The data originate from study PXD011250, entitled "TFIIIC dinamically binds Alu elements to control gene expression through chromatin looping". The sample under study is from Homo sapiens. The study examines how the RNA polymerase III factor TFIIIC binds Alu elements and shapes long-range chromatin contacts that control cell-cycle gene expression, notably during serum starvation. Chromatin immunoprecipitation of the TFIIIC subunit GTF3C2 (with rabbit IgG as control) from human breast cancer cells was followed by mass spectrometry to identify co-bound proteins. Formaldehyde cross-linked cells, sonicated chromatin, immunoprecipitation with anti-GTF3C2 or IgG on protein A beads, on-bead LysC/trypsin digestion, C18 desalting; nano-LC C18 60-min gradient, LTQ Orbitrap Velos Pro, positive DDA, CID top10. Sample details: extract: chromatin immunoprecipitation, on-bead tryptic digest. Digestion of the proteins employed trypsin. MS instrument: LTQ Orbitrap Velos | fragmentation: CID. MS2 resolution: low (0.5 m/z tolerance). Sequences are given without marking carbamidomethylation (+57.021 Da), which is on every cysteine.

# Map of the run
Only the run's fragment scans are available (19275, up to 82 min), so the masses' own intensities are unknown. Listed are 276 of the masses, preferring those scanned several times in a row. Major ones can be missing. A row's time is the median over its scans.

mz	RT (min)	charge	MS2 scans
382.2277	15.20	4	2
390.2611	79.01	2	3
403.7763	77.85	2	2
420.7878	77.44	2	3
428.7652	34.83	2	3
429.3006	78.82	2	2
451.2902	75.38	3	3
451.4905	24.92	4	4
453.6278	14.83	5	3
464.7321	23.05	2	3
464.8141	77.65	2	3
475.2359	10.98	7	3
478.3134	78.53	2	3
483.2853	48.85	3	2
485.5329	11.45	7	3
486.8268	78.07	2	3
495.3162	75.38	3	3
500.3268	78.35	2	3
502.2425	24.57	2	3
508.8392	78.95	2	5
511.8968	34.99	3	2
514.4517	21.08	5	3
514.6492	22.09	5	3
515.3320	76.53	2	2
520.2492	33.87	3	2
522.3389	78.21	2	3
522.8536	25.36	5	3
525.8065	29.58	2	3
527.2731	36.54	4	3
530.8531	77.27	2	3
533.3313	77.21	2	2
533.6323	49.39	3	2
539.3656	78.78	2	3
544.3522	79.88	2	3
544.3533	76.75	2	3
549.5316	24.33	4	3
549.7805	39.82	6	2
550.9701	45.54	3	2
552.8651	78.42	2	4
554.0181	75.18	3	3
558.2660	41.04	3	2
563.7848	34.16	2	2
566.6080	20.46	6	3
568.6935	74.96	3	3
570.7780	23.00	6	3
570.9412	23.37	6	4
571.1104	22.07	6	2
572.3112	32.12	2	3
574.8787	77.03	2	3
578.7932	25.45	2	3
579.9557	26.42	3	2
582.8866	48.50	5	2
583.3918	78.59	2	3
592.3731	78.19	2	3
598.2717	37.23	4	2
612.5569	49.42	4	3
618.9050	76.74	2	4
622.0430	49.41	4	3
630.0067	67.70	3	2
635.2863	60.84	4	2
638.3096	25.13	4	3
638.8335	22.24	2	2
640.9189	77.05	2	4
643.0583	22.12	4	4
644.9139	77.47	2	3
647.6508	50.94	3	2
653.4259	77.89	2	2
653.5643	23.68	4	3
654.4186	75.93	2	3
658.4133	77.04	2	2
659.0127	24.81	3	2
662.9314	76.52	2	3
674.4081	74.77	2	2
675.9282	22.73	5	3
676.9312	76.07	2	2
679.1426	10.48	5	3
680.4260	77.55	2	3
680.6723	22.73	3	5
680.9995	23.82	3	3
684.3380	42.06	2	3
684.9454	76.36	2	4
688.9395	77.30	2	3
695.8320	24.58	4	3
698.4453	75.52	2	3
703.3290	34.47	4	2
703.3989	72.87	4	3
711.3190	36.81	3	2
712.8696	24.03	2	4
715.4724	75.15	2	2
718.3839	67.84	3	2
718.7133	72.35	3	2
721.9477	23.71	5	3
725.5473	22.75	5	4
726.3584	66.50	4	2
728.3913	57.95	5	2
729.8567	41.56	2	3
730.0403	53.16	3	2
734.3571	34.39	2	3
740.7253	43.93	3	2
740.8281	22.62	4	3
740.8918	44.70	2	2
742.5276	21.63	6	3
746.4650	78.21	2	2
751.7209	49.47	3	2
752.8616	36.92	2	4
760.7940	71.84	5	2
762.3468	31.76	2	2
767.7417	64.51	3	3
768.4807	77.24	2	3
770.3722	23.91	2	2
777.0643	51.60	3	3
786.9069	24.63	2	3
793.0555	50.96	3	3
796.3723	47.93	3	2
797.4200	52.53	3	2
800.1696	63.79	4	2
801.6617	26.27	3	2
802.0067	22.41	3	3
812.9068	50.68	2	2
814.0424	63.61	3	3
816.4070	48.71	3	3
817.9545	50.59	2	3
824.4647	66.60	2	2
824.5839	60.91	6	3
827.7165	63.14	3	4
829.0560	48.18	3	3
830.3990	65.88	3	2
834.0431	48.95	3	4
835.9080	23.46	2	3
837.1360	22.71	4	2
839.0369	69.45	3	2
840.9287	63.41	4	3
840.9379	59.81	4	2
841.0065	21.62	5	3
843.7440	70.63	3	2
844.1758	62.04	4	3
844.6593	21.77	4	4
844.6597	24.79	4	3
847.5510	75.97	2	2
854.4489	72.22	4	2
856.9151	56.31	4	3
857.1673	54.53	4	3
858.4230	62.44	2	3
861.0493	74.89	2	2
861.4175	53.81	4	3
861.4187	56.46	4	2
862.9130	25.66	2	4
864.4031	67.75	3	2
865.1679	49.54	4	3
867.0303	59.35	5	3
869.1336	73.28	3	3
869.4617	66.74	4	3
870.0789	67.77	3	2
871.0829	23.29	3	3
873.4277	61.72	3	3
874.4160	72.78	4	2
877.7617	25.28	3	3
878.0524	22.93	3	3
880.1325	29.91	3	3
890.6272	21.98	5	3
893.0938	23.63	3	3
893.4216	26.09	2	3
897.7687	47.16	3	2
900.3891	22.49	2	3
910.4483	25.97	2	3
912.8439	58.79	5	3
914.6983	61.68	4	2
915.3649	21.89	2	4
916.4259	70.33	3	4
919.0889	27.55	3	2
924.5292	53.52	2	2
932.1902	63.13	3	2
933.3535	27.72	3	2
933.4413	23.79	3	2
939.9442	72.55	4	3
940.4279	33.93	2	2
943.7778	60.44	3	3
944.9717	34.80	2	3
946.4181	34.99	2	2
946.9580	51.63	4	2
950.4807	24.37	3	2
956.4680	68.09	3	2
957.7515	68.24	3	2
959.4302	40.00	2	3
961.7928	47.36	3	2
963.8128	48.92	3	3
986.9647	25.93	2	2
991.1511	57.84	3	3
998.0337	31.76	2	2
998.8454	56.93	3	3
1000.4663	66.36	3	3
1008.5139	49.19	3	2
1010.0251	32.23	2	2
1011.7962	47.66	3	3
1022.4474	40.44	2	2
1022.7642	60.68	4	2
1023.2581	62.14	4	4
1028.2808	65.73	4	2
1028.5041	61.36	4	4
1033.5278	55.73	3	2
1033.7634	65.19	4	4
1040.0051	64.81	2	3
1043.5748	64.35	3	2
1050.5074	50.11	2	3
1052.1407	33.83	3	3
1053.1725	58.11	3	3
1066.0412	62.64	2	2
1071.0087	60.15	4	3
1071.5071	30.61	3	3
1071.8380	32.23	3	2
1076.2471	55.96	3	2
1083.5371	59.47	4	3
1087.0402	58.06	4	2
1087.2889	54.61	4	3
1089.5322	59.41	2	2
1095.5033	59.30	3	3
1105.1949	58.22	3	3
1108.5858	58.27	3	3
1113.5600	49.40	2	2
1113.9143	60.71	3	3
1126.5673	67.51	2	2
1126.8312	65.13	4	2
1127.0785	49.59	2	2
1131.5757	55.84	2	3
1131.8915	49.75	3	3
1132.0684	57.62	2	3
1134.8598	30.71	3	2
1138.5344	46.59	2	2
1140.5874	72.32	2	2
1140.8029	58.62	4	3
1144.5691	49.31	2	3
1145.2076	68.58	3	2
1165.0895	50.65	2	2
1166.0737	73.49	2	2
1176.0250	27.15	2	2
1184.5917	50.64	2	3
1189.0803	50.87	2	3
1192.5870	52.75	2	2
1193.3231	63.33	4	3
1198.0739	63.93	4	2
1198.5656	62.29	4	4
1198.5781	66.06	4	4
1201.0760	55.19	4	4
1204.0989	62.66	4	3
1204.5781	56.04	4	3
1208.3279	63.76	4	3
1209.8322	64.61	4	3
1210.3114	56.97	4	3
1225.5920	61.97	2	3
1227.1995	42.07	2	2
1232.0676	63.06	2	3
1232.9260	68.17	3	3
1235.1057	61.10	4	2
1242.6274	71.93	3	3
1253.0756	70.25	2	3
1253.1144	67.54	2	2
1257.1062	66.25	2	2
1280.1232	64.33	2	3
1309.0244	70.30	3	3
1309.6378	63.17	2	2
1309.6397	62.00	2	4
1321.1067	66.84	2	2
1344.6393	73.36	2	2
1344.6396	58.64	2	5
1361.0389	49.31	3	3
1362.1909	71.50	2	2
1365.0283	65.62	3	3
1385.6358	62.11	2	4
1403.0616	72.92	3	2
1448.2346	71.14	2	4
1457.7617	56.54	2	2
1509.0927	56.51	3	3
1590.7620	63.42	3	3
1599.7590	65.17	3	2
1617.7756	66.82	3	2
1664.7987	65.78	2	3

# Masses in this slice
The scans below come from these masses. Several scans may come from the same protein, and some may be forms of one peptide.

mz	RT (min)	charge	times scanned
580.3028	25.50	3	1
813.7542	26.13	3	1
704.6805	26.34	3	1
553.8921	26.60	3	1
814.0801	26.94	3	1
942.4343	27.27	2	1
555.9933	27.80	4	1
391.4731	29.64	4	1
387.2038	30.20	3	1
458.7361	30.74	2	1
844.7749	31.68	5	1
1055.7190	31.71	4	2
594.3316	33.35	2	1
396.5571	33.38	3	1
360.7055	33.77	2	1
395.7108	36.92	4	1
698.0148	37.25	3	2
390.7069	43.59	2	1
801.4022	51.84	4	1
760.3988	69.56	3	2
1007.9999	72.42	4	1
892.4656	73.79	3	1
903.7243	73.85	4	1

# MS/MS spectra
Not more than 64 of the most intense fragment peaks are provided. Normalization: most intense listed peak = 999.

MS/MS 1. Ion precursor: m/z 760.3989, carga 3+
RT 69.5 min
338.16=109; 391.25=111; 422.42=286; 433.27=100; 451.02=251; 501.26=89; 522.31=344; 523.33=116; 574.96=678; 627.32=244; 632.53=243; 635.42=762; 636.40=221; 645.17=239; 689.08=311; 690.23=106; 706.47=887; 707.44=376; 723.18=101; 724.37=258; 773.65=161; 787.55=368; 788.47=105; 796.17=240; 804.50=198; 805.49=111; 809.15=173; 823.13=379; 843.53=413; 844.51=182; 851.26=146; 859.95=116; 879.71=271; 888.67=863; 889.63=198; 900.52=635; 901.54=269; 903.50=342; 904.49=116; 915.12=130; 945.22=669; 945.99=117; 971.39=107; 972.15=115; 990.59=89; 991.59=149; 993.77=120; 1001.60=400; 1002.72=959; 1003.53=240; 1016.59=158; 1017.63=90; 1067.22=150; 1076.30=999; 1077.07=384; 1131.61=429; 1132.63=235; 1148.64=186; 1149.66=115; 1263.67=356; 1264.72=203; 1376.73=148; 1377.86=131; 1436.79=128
Top hit: KFDLGQDVIDFTGHALALYR [very strong]
Source protein: Rab GDP dissociation inhibitor beta (GDI2, P50395) (or a close relative)
Assignments:
338.16	y2
391.25	b3
433.27	y3-18
451.02	y8(2+)
501.26	y9(2+)
522.31	y4
523.33	y4 13C
574.96	y10(2+)
632.53	y11(2+)
635.42	y5
636.40	y5 13C
689.08	y12(2+)
706.47	y6
707.44	y6 13C
787.55	b14(2+)
796.17	y14(2+)
804.50	b7
805.49	b7 13C
823.13	b15(2+)
843.53	y7
844.51	y7 13C
859.95	y15(2+)
879.71	b16(2+) or y16-18(2+)
888.67	y16(2+)
900.52	y8
901.54	y8 13C
903.50	b8
904.49	b8 13C
915.12	b17(2+)
945.22	y17(2+)
971.39	b18(2+)
1001.60	y9
1002.72	y18(2+)
1016.59	b9
1017.63	b9 13C
1067.22	y19-18(2+)
1076.30	y19(2+)
1131.61	b10
1132.63	b10 13C
1148.64	y10
1149.66	y10 13C
1263.67	y11
1264.72	y11 13C
1376.73	y12
1377.86	y12 13C
1436.79	b13

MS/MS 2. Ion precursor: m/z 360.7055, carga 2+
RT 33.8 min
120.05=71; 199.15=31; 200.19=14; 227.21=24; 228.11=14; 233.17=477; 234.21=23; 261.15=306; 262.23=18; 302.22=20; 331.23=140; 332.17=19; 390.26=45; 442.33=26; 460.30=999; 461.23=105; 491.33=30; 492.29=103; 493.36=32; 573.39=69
Top hit: PYAKGGK [weak] / GGFQALK [very weak]
Another sequence also explains some of the peaks.
Source protein: ATP synthase F(1) complex subunit beta, mitochondrial (ATP5F1B, P06576), if the peptide is right
Assignments (top candidate):
233.17	a2
261.15	y3 or b2
460.30	y5
461.23	y5 13C

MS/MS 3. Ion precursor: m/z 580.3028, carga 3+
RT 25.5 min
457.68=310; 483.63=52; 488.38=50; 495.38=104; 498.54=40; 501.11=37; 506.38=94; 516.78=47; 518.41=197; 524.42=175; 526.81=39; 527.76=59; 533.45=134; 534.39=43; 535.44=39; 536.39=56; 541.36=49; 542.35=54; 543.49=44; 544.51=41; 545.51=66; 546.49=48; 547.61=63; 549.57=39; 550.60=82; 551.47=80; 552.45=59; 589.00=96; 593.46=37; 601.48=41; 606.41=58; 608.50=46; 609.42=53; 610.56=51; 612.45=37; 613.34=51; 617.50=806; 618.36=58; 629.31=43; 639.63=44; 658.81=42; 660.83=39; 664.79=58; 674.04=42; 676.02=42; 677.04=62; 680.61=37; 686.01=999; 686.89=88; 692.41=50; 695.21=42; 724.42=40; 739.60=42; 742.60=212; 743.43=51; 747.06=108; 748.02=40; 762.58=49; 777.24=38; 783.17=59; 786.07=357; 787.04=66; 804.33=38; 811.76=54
Top hit: APSIHGGSGGRGVSVSSAR [very strong]
Source protein: Keratin, type I cytoskeletal 19 (KRT19, P08727) (or a close relative)
Assignments:
457.68	y15(3+)
495.38	y16(3+)
506.38	b5
524.42	y17(3+)
589.00	y13(2+)
606.41	y6
617.50	y14(2+)
686.01	y15(2+)
742.60	y16(2+)
786.07	y17(2+)

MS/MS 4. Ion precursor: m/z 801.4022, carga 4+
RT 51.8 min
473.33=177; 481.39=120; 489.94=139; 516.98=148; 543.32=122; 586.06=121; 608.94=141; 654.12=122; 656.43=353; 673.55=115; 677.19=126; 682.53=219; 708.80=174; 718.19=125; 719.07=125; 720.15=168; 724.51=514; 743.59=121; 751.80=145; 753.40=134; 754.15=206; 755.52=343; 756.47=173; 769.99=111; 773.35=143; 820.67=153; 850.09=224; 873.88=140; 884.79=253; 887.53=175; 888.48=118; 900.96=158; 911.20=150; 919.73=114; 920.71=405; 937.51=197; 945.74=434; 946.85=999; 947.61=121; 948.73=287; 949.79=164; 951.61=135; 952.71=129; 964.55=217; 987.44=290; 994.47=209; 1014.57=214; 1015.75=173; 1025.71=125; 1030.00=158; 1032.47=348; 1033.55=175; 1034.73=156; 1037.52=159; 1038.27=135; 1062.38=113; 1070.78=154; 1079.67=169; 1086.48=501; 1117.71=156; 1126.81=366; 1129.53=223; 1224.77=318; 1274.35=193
Top hit: RKLDDDSDSPSFFEEKPEEPVVLALDPK [very strong]
Source protein: Activity-dependent neuroprotector homeobox protein (ADNP, Q9H2P0)
Assignments:
473.33	b8(2+)
516.98	b9(2+)
543.32	y5
608.94	b11(2+)
656.43	y6
682.53	b12(2+)
724.51	y19(3+)
755.52	y7
756.47	y7 13C
920.71	y16(2+)
951.61	y9
1032.47	b9
1033.55	b9 13C
1037.52	y18(2+)
1086.48	y19(2+)
1117.71	b19-18(2+)
1126.81	b19(2+)
1129.53	b10
1224.77	b21(2+)
1274.35	b22(2+)

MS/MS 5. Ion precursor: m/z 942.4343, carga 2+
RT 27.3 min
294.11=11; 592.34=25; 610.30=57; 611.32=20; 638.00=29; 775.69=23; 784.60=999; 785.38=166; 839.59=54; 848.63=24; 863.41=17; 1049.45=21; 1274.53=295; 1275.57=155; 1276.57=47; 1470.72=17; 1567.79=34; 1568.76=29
Top hit: TSQPPVPQGEAEEDSQGK [strong]
Source protein: General transcription factor 3C polypeptide 1 (GTF3C1, Q12789)
Assignments:
592.34	b6-18
610.30	b6
611.32	b6 13C
638.00	y12(2+)
784.60	y15(2+)
839.59	y16-18(2+)
848.63	y16(2+)
863.41	y8
1049.45	y10
1274.53	y12
1275.57	y12 13C
1470.72	y14
1567.79	y15
1568.76	y15 13C

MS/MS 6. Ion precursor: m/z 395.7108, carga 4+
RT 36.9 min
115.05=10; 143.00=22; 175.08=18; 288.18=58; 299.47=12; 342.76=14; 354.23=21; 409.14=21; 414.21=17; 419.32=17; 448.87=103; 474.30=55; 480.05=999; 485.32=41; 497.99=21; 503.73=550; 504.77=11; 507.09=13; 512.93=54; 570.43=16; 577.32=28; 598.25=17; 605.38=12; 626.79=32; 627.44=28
Top hit: AAGKLDQPDRFSFK [very strong]
Source protein: General transcription factor 3C polypeptide 1 (GTF3C1, Q12789)
Assignments:
143.00	b2
448.87	y7(2+) or b9(2+)
480.05	y12(3+)
503.73	y13(3+)
512.93	y8(2+)
626.79	y10(2+)

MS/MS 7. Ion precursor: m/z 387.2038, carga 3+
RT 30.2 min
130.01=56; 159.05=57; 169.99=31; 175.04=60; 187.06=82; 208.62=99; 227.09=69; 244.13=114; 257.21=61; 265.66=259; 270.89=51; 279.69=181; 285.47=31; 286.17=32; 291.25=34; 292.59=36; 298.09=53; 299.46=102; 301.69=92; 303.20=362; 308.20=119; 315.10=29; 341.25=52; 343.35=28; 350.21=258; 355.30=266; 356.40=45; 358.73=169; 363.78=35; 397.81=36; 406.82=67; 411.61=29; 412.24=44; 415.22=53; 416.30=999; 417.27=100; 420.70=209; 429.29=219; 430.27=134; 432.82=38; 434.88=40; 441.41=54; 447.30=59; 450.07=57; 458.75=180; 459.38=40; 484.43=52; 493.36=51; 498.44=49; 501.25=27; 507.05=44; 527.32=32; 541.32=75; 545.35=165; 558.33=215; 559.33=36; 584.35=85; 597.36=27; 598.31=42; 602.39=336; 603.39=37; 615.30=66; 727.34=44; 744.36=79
Top hit: SRWQGELQR [very strong]
Source protein: General transcription factor 3C polypeptide 1 (GTF3C1, Q12789)
Assignments:
159.05	Imm-W
208.62	y3(2+)
244.13	b2
279.69	b4(2+)
286.17	y2-17
301.69	y5(2+)
303.20	y2
308.20	b5(2+)
412.24	b3-18
416.30	y3
417.27	y3 13C
420.70	b7-17(2+) or b7-18(2+)
429.29	b7(2+)
458.75	y7(2+)
493.36	b8(2+)
545.35	y4
558.33	b4
559.33	b4 13C
584.35	y5-18
597.36	b5-18
602.39	y5
603.39	y5 13C
615.30	b5
744.36	b6

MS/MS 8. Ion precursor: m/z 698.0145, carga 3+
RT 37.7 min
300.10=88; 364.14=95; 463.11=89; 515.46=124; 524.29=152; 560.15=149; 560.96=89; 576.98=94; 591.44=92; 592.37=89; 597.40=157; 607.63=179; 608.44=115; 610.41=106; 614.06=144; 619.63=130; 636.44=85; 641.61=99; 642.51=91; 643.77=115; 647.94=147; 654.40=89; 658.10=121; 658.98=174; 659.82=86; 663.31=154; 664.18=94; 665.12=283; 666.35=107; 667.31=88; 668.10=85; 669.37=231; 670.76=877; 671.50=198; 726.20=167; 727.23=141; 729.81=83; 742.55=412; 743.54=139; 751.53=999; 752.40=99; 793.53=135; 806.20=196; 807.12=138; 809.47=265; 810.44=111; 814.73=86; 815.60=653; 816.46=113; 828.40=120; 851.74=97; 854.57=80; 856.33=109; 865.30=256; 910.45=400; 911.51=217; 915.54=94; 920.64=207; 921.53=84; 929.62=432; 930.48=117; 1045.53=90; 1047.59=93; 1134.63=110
Top hit: SM[Oxidation]EVKPAQASHTNYLLMR [very strong]
Source protein: General transcription factor 3C polypeptide 1 (GTF3C1, Q12789)
Assignments:
364.14	b3
463.11	b4
742.55	y13-18(2+)
751.53	y13(2+)
809.47	y6
810.44	y6 13C
815.60	y14(2+)
865.30	y15(2+)
910.45	y7
911.51	y7 13C
929.62	y16(2+)
1045.53	b10
1047.59	y8
1134.63	y9

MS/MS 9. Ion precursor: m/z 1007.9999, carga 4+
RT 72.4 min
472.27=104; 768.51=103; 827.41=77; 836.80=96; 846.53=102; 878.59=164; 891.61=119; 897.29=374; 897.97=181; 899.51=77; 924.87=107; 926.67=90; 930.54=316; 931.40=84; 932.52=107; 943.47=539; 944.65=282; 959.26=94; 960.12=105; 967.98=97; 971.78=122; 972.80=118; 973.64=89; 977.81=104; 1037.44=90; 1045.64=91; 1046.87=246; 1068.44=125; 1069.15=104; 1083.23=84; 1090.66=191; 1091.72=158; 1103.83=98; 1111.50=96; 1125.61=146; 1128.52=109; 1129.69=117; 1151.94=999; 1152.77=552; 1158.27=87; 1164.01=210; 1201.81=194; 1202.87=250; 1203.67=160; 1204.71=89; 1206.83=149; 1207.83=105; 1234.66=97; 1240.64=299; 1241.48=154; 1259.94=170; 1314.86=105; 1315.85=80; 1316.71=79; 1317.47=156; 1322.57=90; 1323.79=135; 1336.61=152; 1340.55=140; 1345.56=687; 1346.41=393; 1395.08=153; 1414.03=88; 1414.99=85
Top hit: FYTEDGNWDLVGNN[Deamidated]TPIFFIRDPILFPSFIHSQK [weak] / FYTEDGNWDLVGN[Deamidated]NTPIFFIRDPILFPSFIHSQK [very weak]
The site of the modification is ambiguous.
Source protein: Catalase (CAT, P04040), if the peptide is right
Assignments (top candidate):
827.41	b7
846.53	y7
897.29	y23(3+)
899.51	y15(2+)
930.54	y24(3+)
943.47	y8
944.65	y8 13C
1046.87	y17(2+)
1068.44	y27(3+)
1090.66	y9
1091.72	y9 13C
1128.52	b9
1151.94	y19(2+)
1206.83	y31(3+)
1259.94	y21(2+)
1322.57	b11-18
1340.55	b11
1345.56	y23(2+)
1395.08	y24(2+)
1414.03	b24(2+) or y12

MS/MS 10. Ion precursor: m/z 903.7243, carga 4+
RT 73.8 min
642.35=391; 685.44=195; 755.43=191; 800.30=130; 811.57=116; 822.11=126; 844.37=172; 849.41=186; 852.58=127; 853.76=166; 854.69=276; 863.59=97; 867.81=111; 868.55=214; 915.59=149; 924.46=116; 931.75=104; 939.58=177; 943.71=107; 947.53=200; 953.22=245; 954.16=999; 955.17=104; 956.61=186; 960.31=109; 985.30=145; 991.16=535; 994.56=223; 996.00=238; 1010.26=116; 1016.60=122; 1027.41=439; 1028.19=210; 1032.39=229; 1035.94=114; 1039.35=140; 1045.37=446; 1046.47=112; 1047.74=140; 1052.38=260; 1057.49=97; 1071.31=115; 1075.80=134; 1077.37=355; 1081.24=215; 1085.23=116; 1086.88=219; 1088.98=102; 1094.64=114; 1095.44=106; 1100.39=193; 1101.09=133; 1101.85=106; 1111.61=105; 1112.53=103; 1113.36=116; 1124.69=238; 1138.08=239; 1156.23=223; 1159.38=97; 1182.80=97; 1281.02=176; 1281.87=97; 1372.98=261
Top hit: RIVHELDQGQQLSSIGVELVDNELAILYMNSK [strong]
Source protein: Transcription elongation factor SPT6 (SUPT6H, Q7KZ85)
Assignments:
642.35	y5
755.43	y6
863.59	b7
868.55	y7
939.58	y8
991.16	b27(3+)
1045.37	b28(3+)
1052.38	b19(2+)
1159.38	b21(2+)
1372.98	b25(2+)

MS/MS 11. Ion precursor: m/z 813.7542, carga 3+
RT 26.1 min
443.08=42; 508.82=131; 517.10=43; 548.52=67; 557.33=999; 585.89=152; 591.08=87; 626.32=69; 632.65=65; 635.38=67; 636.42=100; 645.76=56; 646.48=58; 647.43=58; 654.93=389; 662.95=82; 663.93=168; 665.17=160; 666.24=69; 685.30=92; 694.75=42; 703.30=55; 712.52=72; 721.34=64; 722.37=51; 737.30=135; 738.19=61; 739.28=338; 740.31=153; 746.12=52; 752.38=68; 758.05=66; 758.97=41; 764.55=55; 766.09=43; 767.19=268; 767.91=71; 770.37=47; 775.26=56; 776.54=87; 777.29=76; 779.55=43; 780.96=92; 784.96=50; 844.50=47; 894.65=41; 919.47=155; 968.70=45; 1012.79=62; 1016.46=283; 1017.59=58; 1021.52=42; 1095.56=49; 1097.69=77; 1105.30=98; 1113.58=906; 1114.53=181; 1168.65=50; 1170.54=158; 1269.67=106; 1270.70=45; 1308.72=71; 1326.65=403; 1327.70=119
Top hit: VLGQSSSKPAAAATGPPPGNTSSTQK [strong]
Source protein: Activity-dependent neuroprotector homeobox protein (ADNP, Q9H2P0)
Assignments:
508.82	y10(2+)
557.33	y11(2+)
585.89	y12(2+)
635.38	b14(2+)
636.42	y13(2+)
654.93	b15-18(2+)
662.95	y14-18(2+)
663.93	b15(2+)
712.52	b16(2+)
770.37	b8-17
780.96	y25(3+)
919.47	y9
1016.46	y10
1017.59	y10 13C
1021.52	y22(2+)
1095.56	y11-18
1097.69	b12
1113.58	y11
1114.53	y11 13C
1168.65	b13
1170.54	y12
1269.67	b14
1270.70	b14 13C
1308.72	b15-18
1326.65	b15
1327.70	b15 13C

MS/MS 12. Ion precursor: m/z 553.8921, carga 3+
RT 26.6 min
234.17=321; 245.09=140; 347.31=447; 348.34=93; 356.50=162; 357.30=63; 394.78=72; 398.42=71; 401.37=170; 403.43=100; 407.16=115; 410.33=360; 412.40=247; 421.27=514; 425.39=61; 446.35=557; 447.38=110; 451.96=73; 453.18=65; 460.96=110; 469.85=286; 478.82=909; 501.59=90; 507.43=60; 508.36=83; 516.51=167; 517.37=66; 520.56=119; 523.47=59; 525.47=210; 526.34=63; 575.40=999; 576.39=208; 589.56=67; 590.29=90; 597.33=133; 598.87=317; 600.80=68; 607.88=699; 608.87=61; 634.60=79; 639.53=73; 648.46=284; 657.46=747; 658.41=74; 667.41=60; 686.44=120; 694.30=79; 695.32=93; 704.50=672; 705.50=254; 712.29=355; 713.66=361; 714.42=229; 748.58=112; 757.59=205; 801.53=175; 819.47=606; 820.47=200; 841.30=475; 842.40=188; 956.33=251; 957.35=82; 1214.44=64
Top hit: NDHDDDEDEEVISK [very strong]
Source protein: General transcription factor 3C polypeptide 1 (GTF3C1, Q12789)
Assignments:
234.17	y2
347.31	y3
401.37	y7-18(2+)
410.33	y7(2+)
412.40	b7-18(2+)
421.27	b7(2+)
446.35	y4
447.38	y4 13C
469.85	b8-18(2+)
478.82	b8(2+)
523.47	y9-18(2+)
575.40	y5
576.39	y5 13C
597.33	b5
598.87	b10-18(2+)
607.88	b10(2+)
648.46	b11-18(2+)
657.46	b11(2+)
686.44	y6-18
694.30	b6-18
695.32	b6-17
704.50	y6
705.50	y6 13C
712.29	b6
713.66	b12(2+)
748.58	b13-18(2+)
757.59	b13(2+)
819.47	y7
820.47	y7 13C
841.30	b7
842.40	b7 13C
956.33	b8
957.35	b8 13C
1214.44	b10

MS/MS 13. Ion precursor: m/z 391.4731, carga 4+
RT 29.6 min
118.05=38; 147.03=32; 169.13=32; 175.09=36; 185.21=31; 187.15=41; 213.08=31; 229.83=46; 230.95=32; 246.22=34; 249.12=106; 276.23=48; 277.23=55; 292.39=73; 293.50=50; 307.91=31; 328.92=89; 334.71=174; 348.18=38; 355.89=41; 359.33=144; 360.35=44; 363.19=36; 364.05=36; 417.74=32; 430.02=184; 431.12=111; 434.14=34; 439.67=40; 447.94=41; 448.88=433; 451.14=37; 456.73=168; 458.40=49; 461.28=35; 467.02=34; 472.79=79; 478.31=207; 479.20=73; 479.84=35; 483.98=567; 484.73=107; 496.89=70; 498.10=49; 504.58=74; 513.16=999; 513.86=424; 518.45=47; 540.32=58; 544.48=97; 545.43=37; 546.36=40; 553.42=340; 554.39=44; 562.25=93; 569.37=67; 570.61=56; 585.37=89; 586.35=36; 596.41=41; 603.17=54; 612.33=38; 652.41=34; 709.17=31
Top hit: LYREYKDHVLVK [very strong]
Source protein: General transcription factor 3C polypeptide 1 (GTF3C1, Q12789)
Assignments:
147.03	y1
246.22	y2
249.12	a2
277.23	b2
334.71	y8(3+)
359.33	y3
360.35	y3 13C
430.02	y10(3+)
458.40	y4
483.98	y11(3+)
544.48	b8-18(2+) or b4-18
553.42	b8(2+)
562.25	b4

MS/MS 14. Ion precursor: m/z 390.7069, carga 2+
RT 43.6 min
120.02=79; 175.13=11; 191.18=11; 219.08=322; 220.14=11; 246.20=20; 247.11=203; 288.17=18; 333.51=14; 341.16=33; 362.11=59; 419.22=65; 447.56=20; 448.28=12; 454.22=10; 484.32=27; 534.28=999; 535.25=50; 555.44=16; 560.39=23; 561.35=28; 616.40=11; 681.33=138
Top hit: not identified

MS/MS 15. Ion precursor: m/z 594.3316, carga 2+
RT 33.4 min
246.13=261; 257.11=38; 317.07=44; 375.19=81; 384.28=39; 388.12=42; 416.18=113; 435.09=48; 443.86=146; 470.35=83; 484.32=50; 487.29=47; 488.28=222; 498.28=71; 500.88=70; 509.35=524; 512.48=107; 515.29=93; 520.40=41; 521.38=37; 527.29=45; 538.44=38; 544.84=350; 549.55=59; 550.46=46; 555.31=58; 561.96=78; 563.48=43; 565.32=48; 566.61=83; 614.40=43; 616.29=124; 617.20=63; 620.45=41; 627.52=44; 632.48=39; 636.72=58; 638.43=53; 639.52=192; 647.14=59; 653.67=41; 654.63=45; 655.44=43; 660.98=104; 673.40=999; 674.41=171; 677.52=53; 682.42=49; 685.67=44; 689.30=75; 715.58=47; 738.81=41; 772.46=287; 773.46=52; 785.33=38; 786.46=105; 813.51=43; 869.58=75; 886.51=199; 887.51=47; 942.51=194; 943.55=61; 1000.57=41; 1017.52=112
Top hit: VAMNVGKLEAR [very strong]
Source protein: General transcription factor 3C polypeptide 1 (GTF3C1, Q12789)
Assignments:
246.13	y2
375.19	y3
388.12	a4
416.18	b4
443.86	y8(2+)
470.35	y4-18
487.29	a5
488.28	y4
498.28	b5-17
509.35	y9(2+)
515.29	b5
544.84	y10(2+)
555.31	b6-17
616.29	y5
617.20	y5 13C
673.40	y6
674.41	y6 13C
682.42	b7-18
772.46	y7
773.46	y7 13C
813.51	b8
869.58	y8-17
886.51	y8
887.51	y8 13C
942.51	b9
943.55	b9 13C
1000.57	y9-17
1017.52	y9

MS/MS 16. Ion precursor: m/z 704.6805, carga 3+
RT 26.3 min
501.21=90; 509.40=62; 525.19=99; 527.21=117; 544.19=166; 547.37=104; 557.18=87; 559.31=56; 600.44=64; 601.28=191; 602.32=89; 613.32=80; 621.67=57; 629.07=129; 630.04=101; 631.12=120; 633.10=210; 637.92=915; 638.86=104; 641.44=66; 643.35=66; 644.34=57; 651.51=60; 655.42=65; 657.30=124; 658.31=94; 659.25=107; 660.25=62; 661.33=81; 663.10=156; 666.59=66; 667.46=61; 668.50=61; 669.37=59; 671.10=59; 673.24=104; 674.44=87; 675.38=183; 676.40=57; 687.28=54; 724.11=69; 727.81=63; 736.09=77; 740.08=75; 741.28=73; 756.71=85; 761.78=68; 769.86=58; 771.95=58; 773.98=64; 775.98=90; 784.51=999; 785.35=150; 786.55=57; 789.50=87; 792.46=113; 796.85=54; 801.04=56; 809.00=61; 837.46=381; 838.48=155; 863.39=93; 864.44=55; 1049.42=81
Top hit: VKTSQPPVPQGEAEEDSQGK picked at isotope +1 [strong]
Source protein: General transcription factor 3C polypeptide 1 (GTF3C1, Q12789)
Assignments:
525.19	y10(2+)
527.21	b5-17
544.19	b5
637.92	y12(2+)
641.44	b6
663.10	y6
687.28	y13(2+)
784.51	y15(2+)
789.50	b15(2+)
792.46	y7
837.46	b8
838.48	b8 13C
863.39	y8
864.44	y8 13C
1049.42	y10

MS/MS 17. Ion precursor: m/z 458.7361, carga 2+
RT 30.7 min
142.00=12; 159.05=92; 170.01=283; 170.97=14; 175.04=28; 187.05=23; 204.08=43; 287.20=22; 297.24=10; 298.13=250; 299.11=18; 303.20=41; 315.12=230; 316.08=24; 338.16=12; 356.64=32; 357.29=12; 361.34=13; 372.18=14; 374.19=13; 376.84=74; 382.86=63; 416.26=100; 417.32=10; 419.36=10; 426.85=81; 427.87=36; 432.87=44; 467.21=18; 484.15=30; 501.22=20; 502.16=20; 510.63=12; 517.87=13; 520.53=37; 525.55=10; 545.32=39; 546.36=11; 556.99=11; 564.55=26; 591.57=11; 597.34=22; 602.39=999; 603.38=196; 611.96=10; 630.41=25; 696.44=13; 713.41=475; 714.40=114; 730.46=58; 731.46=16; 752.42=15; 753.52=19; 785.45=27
Compared with scan 7, the neutral mass is about 243.13 Da lighter. Recurring here: scan 7's y2, y3, y4 and y5. Shifted by that mass: that scan's b4 to 315.12 (b2 here), b6 to 501.22 (b4 here).
Top hit: WQGELQR [very strong]
Source protein: General transcription factor 3C polypeptide 1 (GTF3C1, Q12789)
Assignments:
175.04	y1
287.20	a2
298.13	b2-17
303.20	y2
315.12	b2
416.26	y3
417.32	y3 13C
484.15	b4-17
501.22	b4
545.32	y4
546.36	y4 13C
597.34	b5-17
602.39	y5
603.38	y5 13C
713.41	y6-17
714.40	y6-17 13C
730.46	y6
731.46	y6 13C

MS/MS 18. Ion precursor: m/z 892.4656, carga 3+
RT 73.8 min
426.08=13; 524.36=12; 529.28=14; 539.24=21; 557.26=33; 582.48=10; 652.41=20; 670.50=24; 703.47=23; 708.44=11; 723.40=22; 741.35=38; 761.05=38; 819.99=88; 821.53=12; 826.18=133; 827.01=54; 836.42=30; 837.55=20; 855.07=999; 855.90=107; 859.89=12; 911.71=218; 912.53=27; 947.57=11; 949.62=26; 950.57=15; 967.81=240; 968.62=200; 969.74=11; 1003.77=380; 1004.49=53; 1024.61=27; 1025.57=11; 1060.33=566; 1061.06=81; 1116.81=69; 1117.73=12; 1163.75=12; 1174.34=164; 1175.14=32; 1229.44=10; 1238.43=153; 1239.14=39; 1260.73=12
Top hit: SLQDIIAILGMDELSEEDKLTVSR [very strong]
Source protein: ATP synthase F(1) complex subunit beta, mitochondrial (ATP5F1B, P06576)
Assignments:
557.26	b5
652.41	b6-18
670.50	b6
723.40	b7-18
741.35	b7
761.05	y13(2+)
819.99	y22-18(3+)
826.18	y22(3+) or y14(2+)
836.42	b8-18
837.55	b8-18 13C
855.07	y15(2+)
911.71	y16(2+)
949.62	b9-18
950.57	b9-18 13C
967.81	y17(2+) or b9
1003.77	y18(2+)
1024.61	b10
1025.57	b10 13C
1060.33	y19(2+)
1116.81	y20(2+)
1174.34	y21(2+)
1238.43	y22(2+)

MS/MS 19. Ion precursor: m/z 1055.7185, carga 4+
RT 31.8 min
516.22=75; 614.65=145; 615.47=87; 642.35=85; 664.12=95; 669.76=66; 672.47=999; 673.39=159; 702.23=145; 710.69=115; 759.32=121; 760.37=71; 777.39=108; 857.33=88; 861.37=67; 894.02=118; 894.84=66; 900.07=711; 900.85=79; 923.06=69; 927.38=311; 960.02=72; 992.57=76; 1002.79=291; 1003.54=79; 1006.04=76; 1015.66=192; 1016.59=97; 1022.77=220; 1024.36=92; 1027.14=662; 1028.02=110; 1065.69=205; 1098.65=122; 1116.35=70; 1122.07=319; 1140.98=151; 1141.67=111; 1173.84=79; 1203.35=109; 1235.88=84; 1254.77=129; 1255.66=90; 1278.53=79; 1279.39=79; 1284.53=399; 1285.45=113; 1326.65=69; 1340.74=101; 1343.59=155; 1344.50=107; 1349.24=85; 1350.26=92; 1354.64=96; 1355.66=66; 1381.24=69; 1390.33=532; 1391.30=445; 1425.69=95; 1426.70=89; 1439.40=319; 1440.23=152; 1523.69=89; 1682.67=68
Top hit: DREDADIQREDPQARPLEGSSSEDSPPEGQAPPSHS[Phospho]PR [moderate] / DREDADIQREDPQARPLEGSSSEDSPPEGQAPPS[Phospho]HSPR [very weak]
The site of the modification is ambiguous.
Source protein: General transcription factor 3C polypeptide 1 (GTF3C1, Q12789), if the peptide is right
Assignments (top candidate):
516.22	b4
614.65	b10(2+)
669.76	y13-98(2+)
672.47	b11(2+)
702.23	b6
759.32	y7-98
857.33	y7
900.07	b24(3+)
927.38	y26(3+) or y27-98(3+)
960.02	y27(3+)
1006.04	y19-18(2+)
1122.07	b31(3+)
1173.84	y32(3+)
1235.88	y34(3+)
1284.53	b36-98(3+) or y36-98(3+)
1343.59	b11
1344.50	b11 13C
1349.24	b24(2+)
1390.33	y27-98(2+) or y26(2+)
1425.69	y14-98
1426.70	y14-98 13C
1439.40	y27(2+)
1523.69	y14
1682.67	b31(2+)

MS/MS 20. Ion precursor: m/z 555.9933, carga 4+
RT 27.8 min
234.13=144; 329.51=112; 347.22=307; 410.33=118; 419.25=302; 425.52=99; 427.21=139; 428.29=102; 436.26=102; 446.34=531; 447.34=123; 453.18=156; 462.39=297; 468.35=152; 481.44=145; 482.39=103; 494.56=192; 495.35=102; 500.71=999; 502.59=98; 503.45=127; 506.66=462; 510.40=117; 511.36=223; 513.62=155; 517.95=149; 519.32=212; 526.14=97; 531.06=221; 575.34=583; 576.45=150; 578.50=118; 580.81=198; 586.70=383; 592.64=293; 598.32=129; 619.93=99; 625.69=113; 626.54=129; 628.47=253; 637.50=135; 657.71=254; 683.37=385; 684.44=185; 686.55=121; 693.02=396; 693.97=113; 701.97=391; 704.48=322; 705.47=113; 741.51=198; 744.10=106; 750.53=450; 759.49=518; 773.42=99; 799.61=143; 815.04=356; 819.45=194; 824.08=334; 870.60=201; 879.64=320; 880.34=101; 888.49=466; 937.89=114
Compared with scan 12, the neutral mass is about 561.29 Da heavier. Recurring here: that scan's y2, y3, y4, y5, y6, y7 and y7(2+). Shifted by that mass, divided by the ion's charge: that scan's b7(2+) to 701.97 (b11(2+) here), b8(2+) to 759.49 (b12(2+) here), b10(2+) to 888.49 (b14(2+) here), b11(2+) to 937.89 (b15(2+) here).
Top hit: EFKRN[Deamidated]DHDDDEDEEVISK [moderate] / EFKR[Deamidated]NDHDDDEDEEVISK [very weak]
The site of the modification is ambiguous.
Source protein: General transcription factor 3C polypeptide 1 (GTF3C1, Q12789), if the peptide is right
Assignments (top candidate):
234.13	y2
347.22	y3
410.33	y7(2+)
446.34	y4
447.34	y4 13C
506.66	b12(3+)
575.34	y5
576.45	y5 13C
637.50	b10(2+)
701.97	b11(2+)
704.48	y6
705.47	y6 13C
750.53	b12-18(2+)
759.49	b12(2+)
773.42	y13(2+) or b6-18
815.04	b13-18(2+)
819.45	y7
824.08	b13(2+)
888.49	b14(2+)
937.89	b15(2+)

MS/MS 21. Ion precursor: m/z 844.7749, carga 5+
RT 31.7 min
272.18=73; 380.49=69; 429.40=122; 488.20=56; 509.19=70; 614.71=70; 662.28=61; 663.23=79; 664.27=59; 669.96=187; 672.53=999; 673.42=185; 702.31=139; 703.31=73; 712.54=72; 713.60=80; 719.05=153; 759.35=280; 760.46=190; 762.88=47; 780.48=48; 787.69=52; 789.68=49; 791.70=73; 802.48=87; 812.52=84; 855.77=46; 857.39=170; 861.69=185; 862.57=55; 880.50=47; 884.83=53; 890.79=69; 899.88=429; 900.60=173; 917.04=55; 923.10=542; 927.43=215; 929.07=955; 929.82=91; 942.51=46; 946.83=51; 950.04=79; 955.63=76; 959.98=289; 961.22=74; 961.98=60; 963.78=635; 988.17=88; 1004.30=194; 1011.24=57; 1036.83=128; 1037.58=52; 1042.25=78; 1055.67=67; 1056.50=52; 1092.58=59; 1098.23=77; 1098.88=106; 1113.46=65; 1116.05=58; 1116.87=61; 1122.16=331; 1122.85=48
Top hit: DREDADIQREDPQARPLEGSSSEDSPPEGQAPPSHS[Phospho]PR [moderate] / DREDADIQREDPQARPLEGSSSEDSPPEGQAPPS[Phospho]HSPR [very weak]
The site of the modification is ambiguous.
Source protein: General transcription factor 3C polypeptide 1 (GTF3C1, Q12789)
Assignments (top candidate):
429.40	y7(2+)
662.28	y6-98
663.23	y5
669.96	y13-98(2+)
672.53	b11(2+)
702.31	b6
703.31	b6 13C
713.60	y14-98(2+)
719.05	y13(2+)
759.35	y7-98
857.39	y7
861.69	b23(3+)
899.88	b24(3+)
927.43	y27-98(3+) or y26(3+)
929.07	b25(3+)
959.98	y27(3+)
1036.83	b28(3+)
1113.46	y10
1122.16	b31(3+)

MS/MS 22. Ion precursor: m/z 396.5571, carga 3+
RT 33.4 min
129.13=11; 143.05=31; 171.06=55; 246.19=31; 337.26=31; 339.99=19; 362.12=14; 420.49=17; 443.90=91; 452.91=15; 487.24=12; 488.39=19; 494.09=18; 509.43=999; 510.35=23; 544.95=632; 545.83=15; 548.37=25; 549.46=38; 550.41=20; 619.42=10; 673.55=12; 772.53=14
The same neutral mass as scan 15, at another charge and at about the same time. Shared peaks include that scan's y2, y6, y7, y8(2+), y9(2+) and y10(2+).
Top hit: VAMNVGKLEAR [very strong]
Source protein: General transcription factor 3C polypeptide 1 (GTF3C1, Q12789)
Assignments:
143.05	a2
171.06	b2
246.19	y2
337.26	y6(2+)
443.90	y8(2+)
509.43	y9(2+)
544.95	y10(2+)
673.55	y6
772.53	y7

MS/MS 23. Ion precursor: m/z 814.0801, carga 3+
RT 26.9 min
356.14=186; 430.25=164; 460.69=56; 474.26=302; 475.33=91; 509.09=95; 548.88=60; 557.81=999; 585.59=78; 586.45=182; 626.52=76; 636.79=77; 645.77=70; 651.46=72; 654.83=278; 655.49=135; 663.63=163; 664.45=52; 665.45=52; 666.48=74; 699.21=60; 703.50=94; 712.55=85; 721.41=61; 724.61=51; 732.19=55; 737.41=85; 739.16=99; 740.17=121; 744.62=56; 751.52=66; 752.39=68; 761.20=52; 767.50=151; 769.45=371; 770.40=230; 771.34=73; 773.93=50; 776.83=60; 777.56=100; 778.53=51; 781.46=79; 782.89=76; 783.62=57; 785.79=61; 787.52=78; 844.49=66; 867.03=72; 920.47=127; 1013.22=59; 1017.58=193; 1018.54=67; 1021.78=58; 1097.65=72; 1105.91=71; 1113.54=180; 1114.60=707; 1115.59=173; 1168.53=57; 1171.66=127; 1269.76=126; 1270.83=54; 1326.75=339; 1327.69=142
Compared with scan 11, the neutral mass is about 0.98 Da heavier. Shared peaks include that scan's b12, b14, b15, b16(2+), y11(2+) and y13(2+).
Top hit: VLGQSSSKPAAAATGPPPGN[Deamidated]TSSTQK [strong]
Source protein: Activity-dependent neuroprotector homeobox protein (ADNP, Q9H2P0)
Assignments:
557.81	y11(2+)
586.45	y12(2+)
636.79	y13(2+)
651.46	y6
654.83	b15-18(2+)
703.50	b16-18(2+)
712.55	b16(2+)
761.20	b17(2+)
769.45	b8-18
770.40	b8-18 13C
787.52	b8
920.47	y9
1017.58	y10
1018.54	y10 13C
1097.65	b12
1114.60	y11
1115.59	y11 13C
1171.66	y12
1269.76	b14
1270.83	b14 13C
1326.75	b15
1327.69	b15 13C

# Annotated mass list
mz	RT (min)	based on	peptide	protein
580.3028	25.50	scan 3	APSIHGGSGGRGVSVSSAR	KRT19 (or a close relative)
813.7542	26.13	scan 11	VLGQSSSKPAAAATGPPPGNTSSTQK	ADNP
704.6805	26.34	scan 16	VKTSQPPVPQGEAEEDSQGK picked at isotope +1	GTF3C1
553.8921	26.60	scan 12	NDHDDDEDEEVISK	GTF3C1
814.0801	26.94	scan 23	VLGQSSSKPAAAATGPPPGN[Deamidated]TSSTQK	ADNP
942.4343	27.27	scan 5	TSQPPVPQGEAEEDSQGK	GTF3C1
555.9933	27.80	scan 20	EFKRN[Deamidated]DHDDDEDEEVISK (uncertain)	GTF3C1, if the peptide is right
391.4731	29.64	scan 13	LYREYKDHVLVK	GTF3C1
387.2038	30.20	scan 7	SRWQGELQR	GTF3C1
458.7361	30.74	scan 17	WQGELQR	GTF3C1
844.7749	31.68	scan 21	DREDADIQREDPQARPLEGSSSEDSPPEGQAPPSHS[Phospho]PR (site uncertain)	GTF3C1
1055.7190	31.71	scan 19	DREDADIQREDPQARPLEGSSSEDSPPEGQAPPSHS[Phospho]PR (uncertain)	GTF3C1, if the peptide is right
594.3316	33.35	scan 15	VAMNVGKLEAR	GTF3C1
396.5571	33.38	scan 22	VAMNVGKLEAR	GTF3C1
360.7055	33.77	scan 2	PYAKGGK (only a guess)	ATP5F1B, if the peptide is right
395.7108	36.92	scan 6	AAGKLDQPDRFSFK	GTF3C1
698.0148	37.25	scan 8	SM[Oxidation]EVKPAQASHTNYLLMR	GTF3C1
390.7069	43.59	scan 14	not assigned	-
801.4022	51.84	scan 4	RKLDDDSDSPSFFEEKPEEPVVLALDPK	ADNP
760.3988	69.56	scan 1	KFDLGQDVIDFTGHALALYR	GDI2 (or a close relative)
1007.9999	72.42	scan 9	FYTEDGNWDLVGNN[Deamidated]TPIFFIRDPILFPSFIHSQK (uncertain)	CAT, if the peptide is right
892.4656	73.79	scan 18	SLQDIIAILGMDELSEEDKLTVSR	ATP5F1B
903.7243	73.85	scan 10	RIVHELDQGQQLSSIGVELVDNELAILYMNSK	SUPT6H

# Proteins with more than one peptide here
- Scans 4, 11 and 23: 2 peptides of Activity-dependent neuroprotector homeobox protein (ADNP, Q9H2P0). These scans cover residues 420-445 and 730-757 of its 1102 residues.
- Scans 5, 6, 7, 8, 12, 13, 15, 16, 17, 21 and 22: 10 peptides of General transcription factor 3C polypeptide 1 (GTF3C1, Q12789). These scans cover residues 187-195, 342-355, 391-401, 723-742, 1455-1466, 1532-1545, 1632-1649 and 1821-1858 of its 2109 residues. Scans 19 and 20 may belong here too.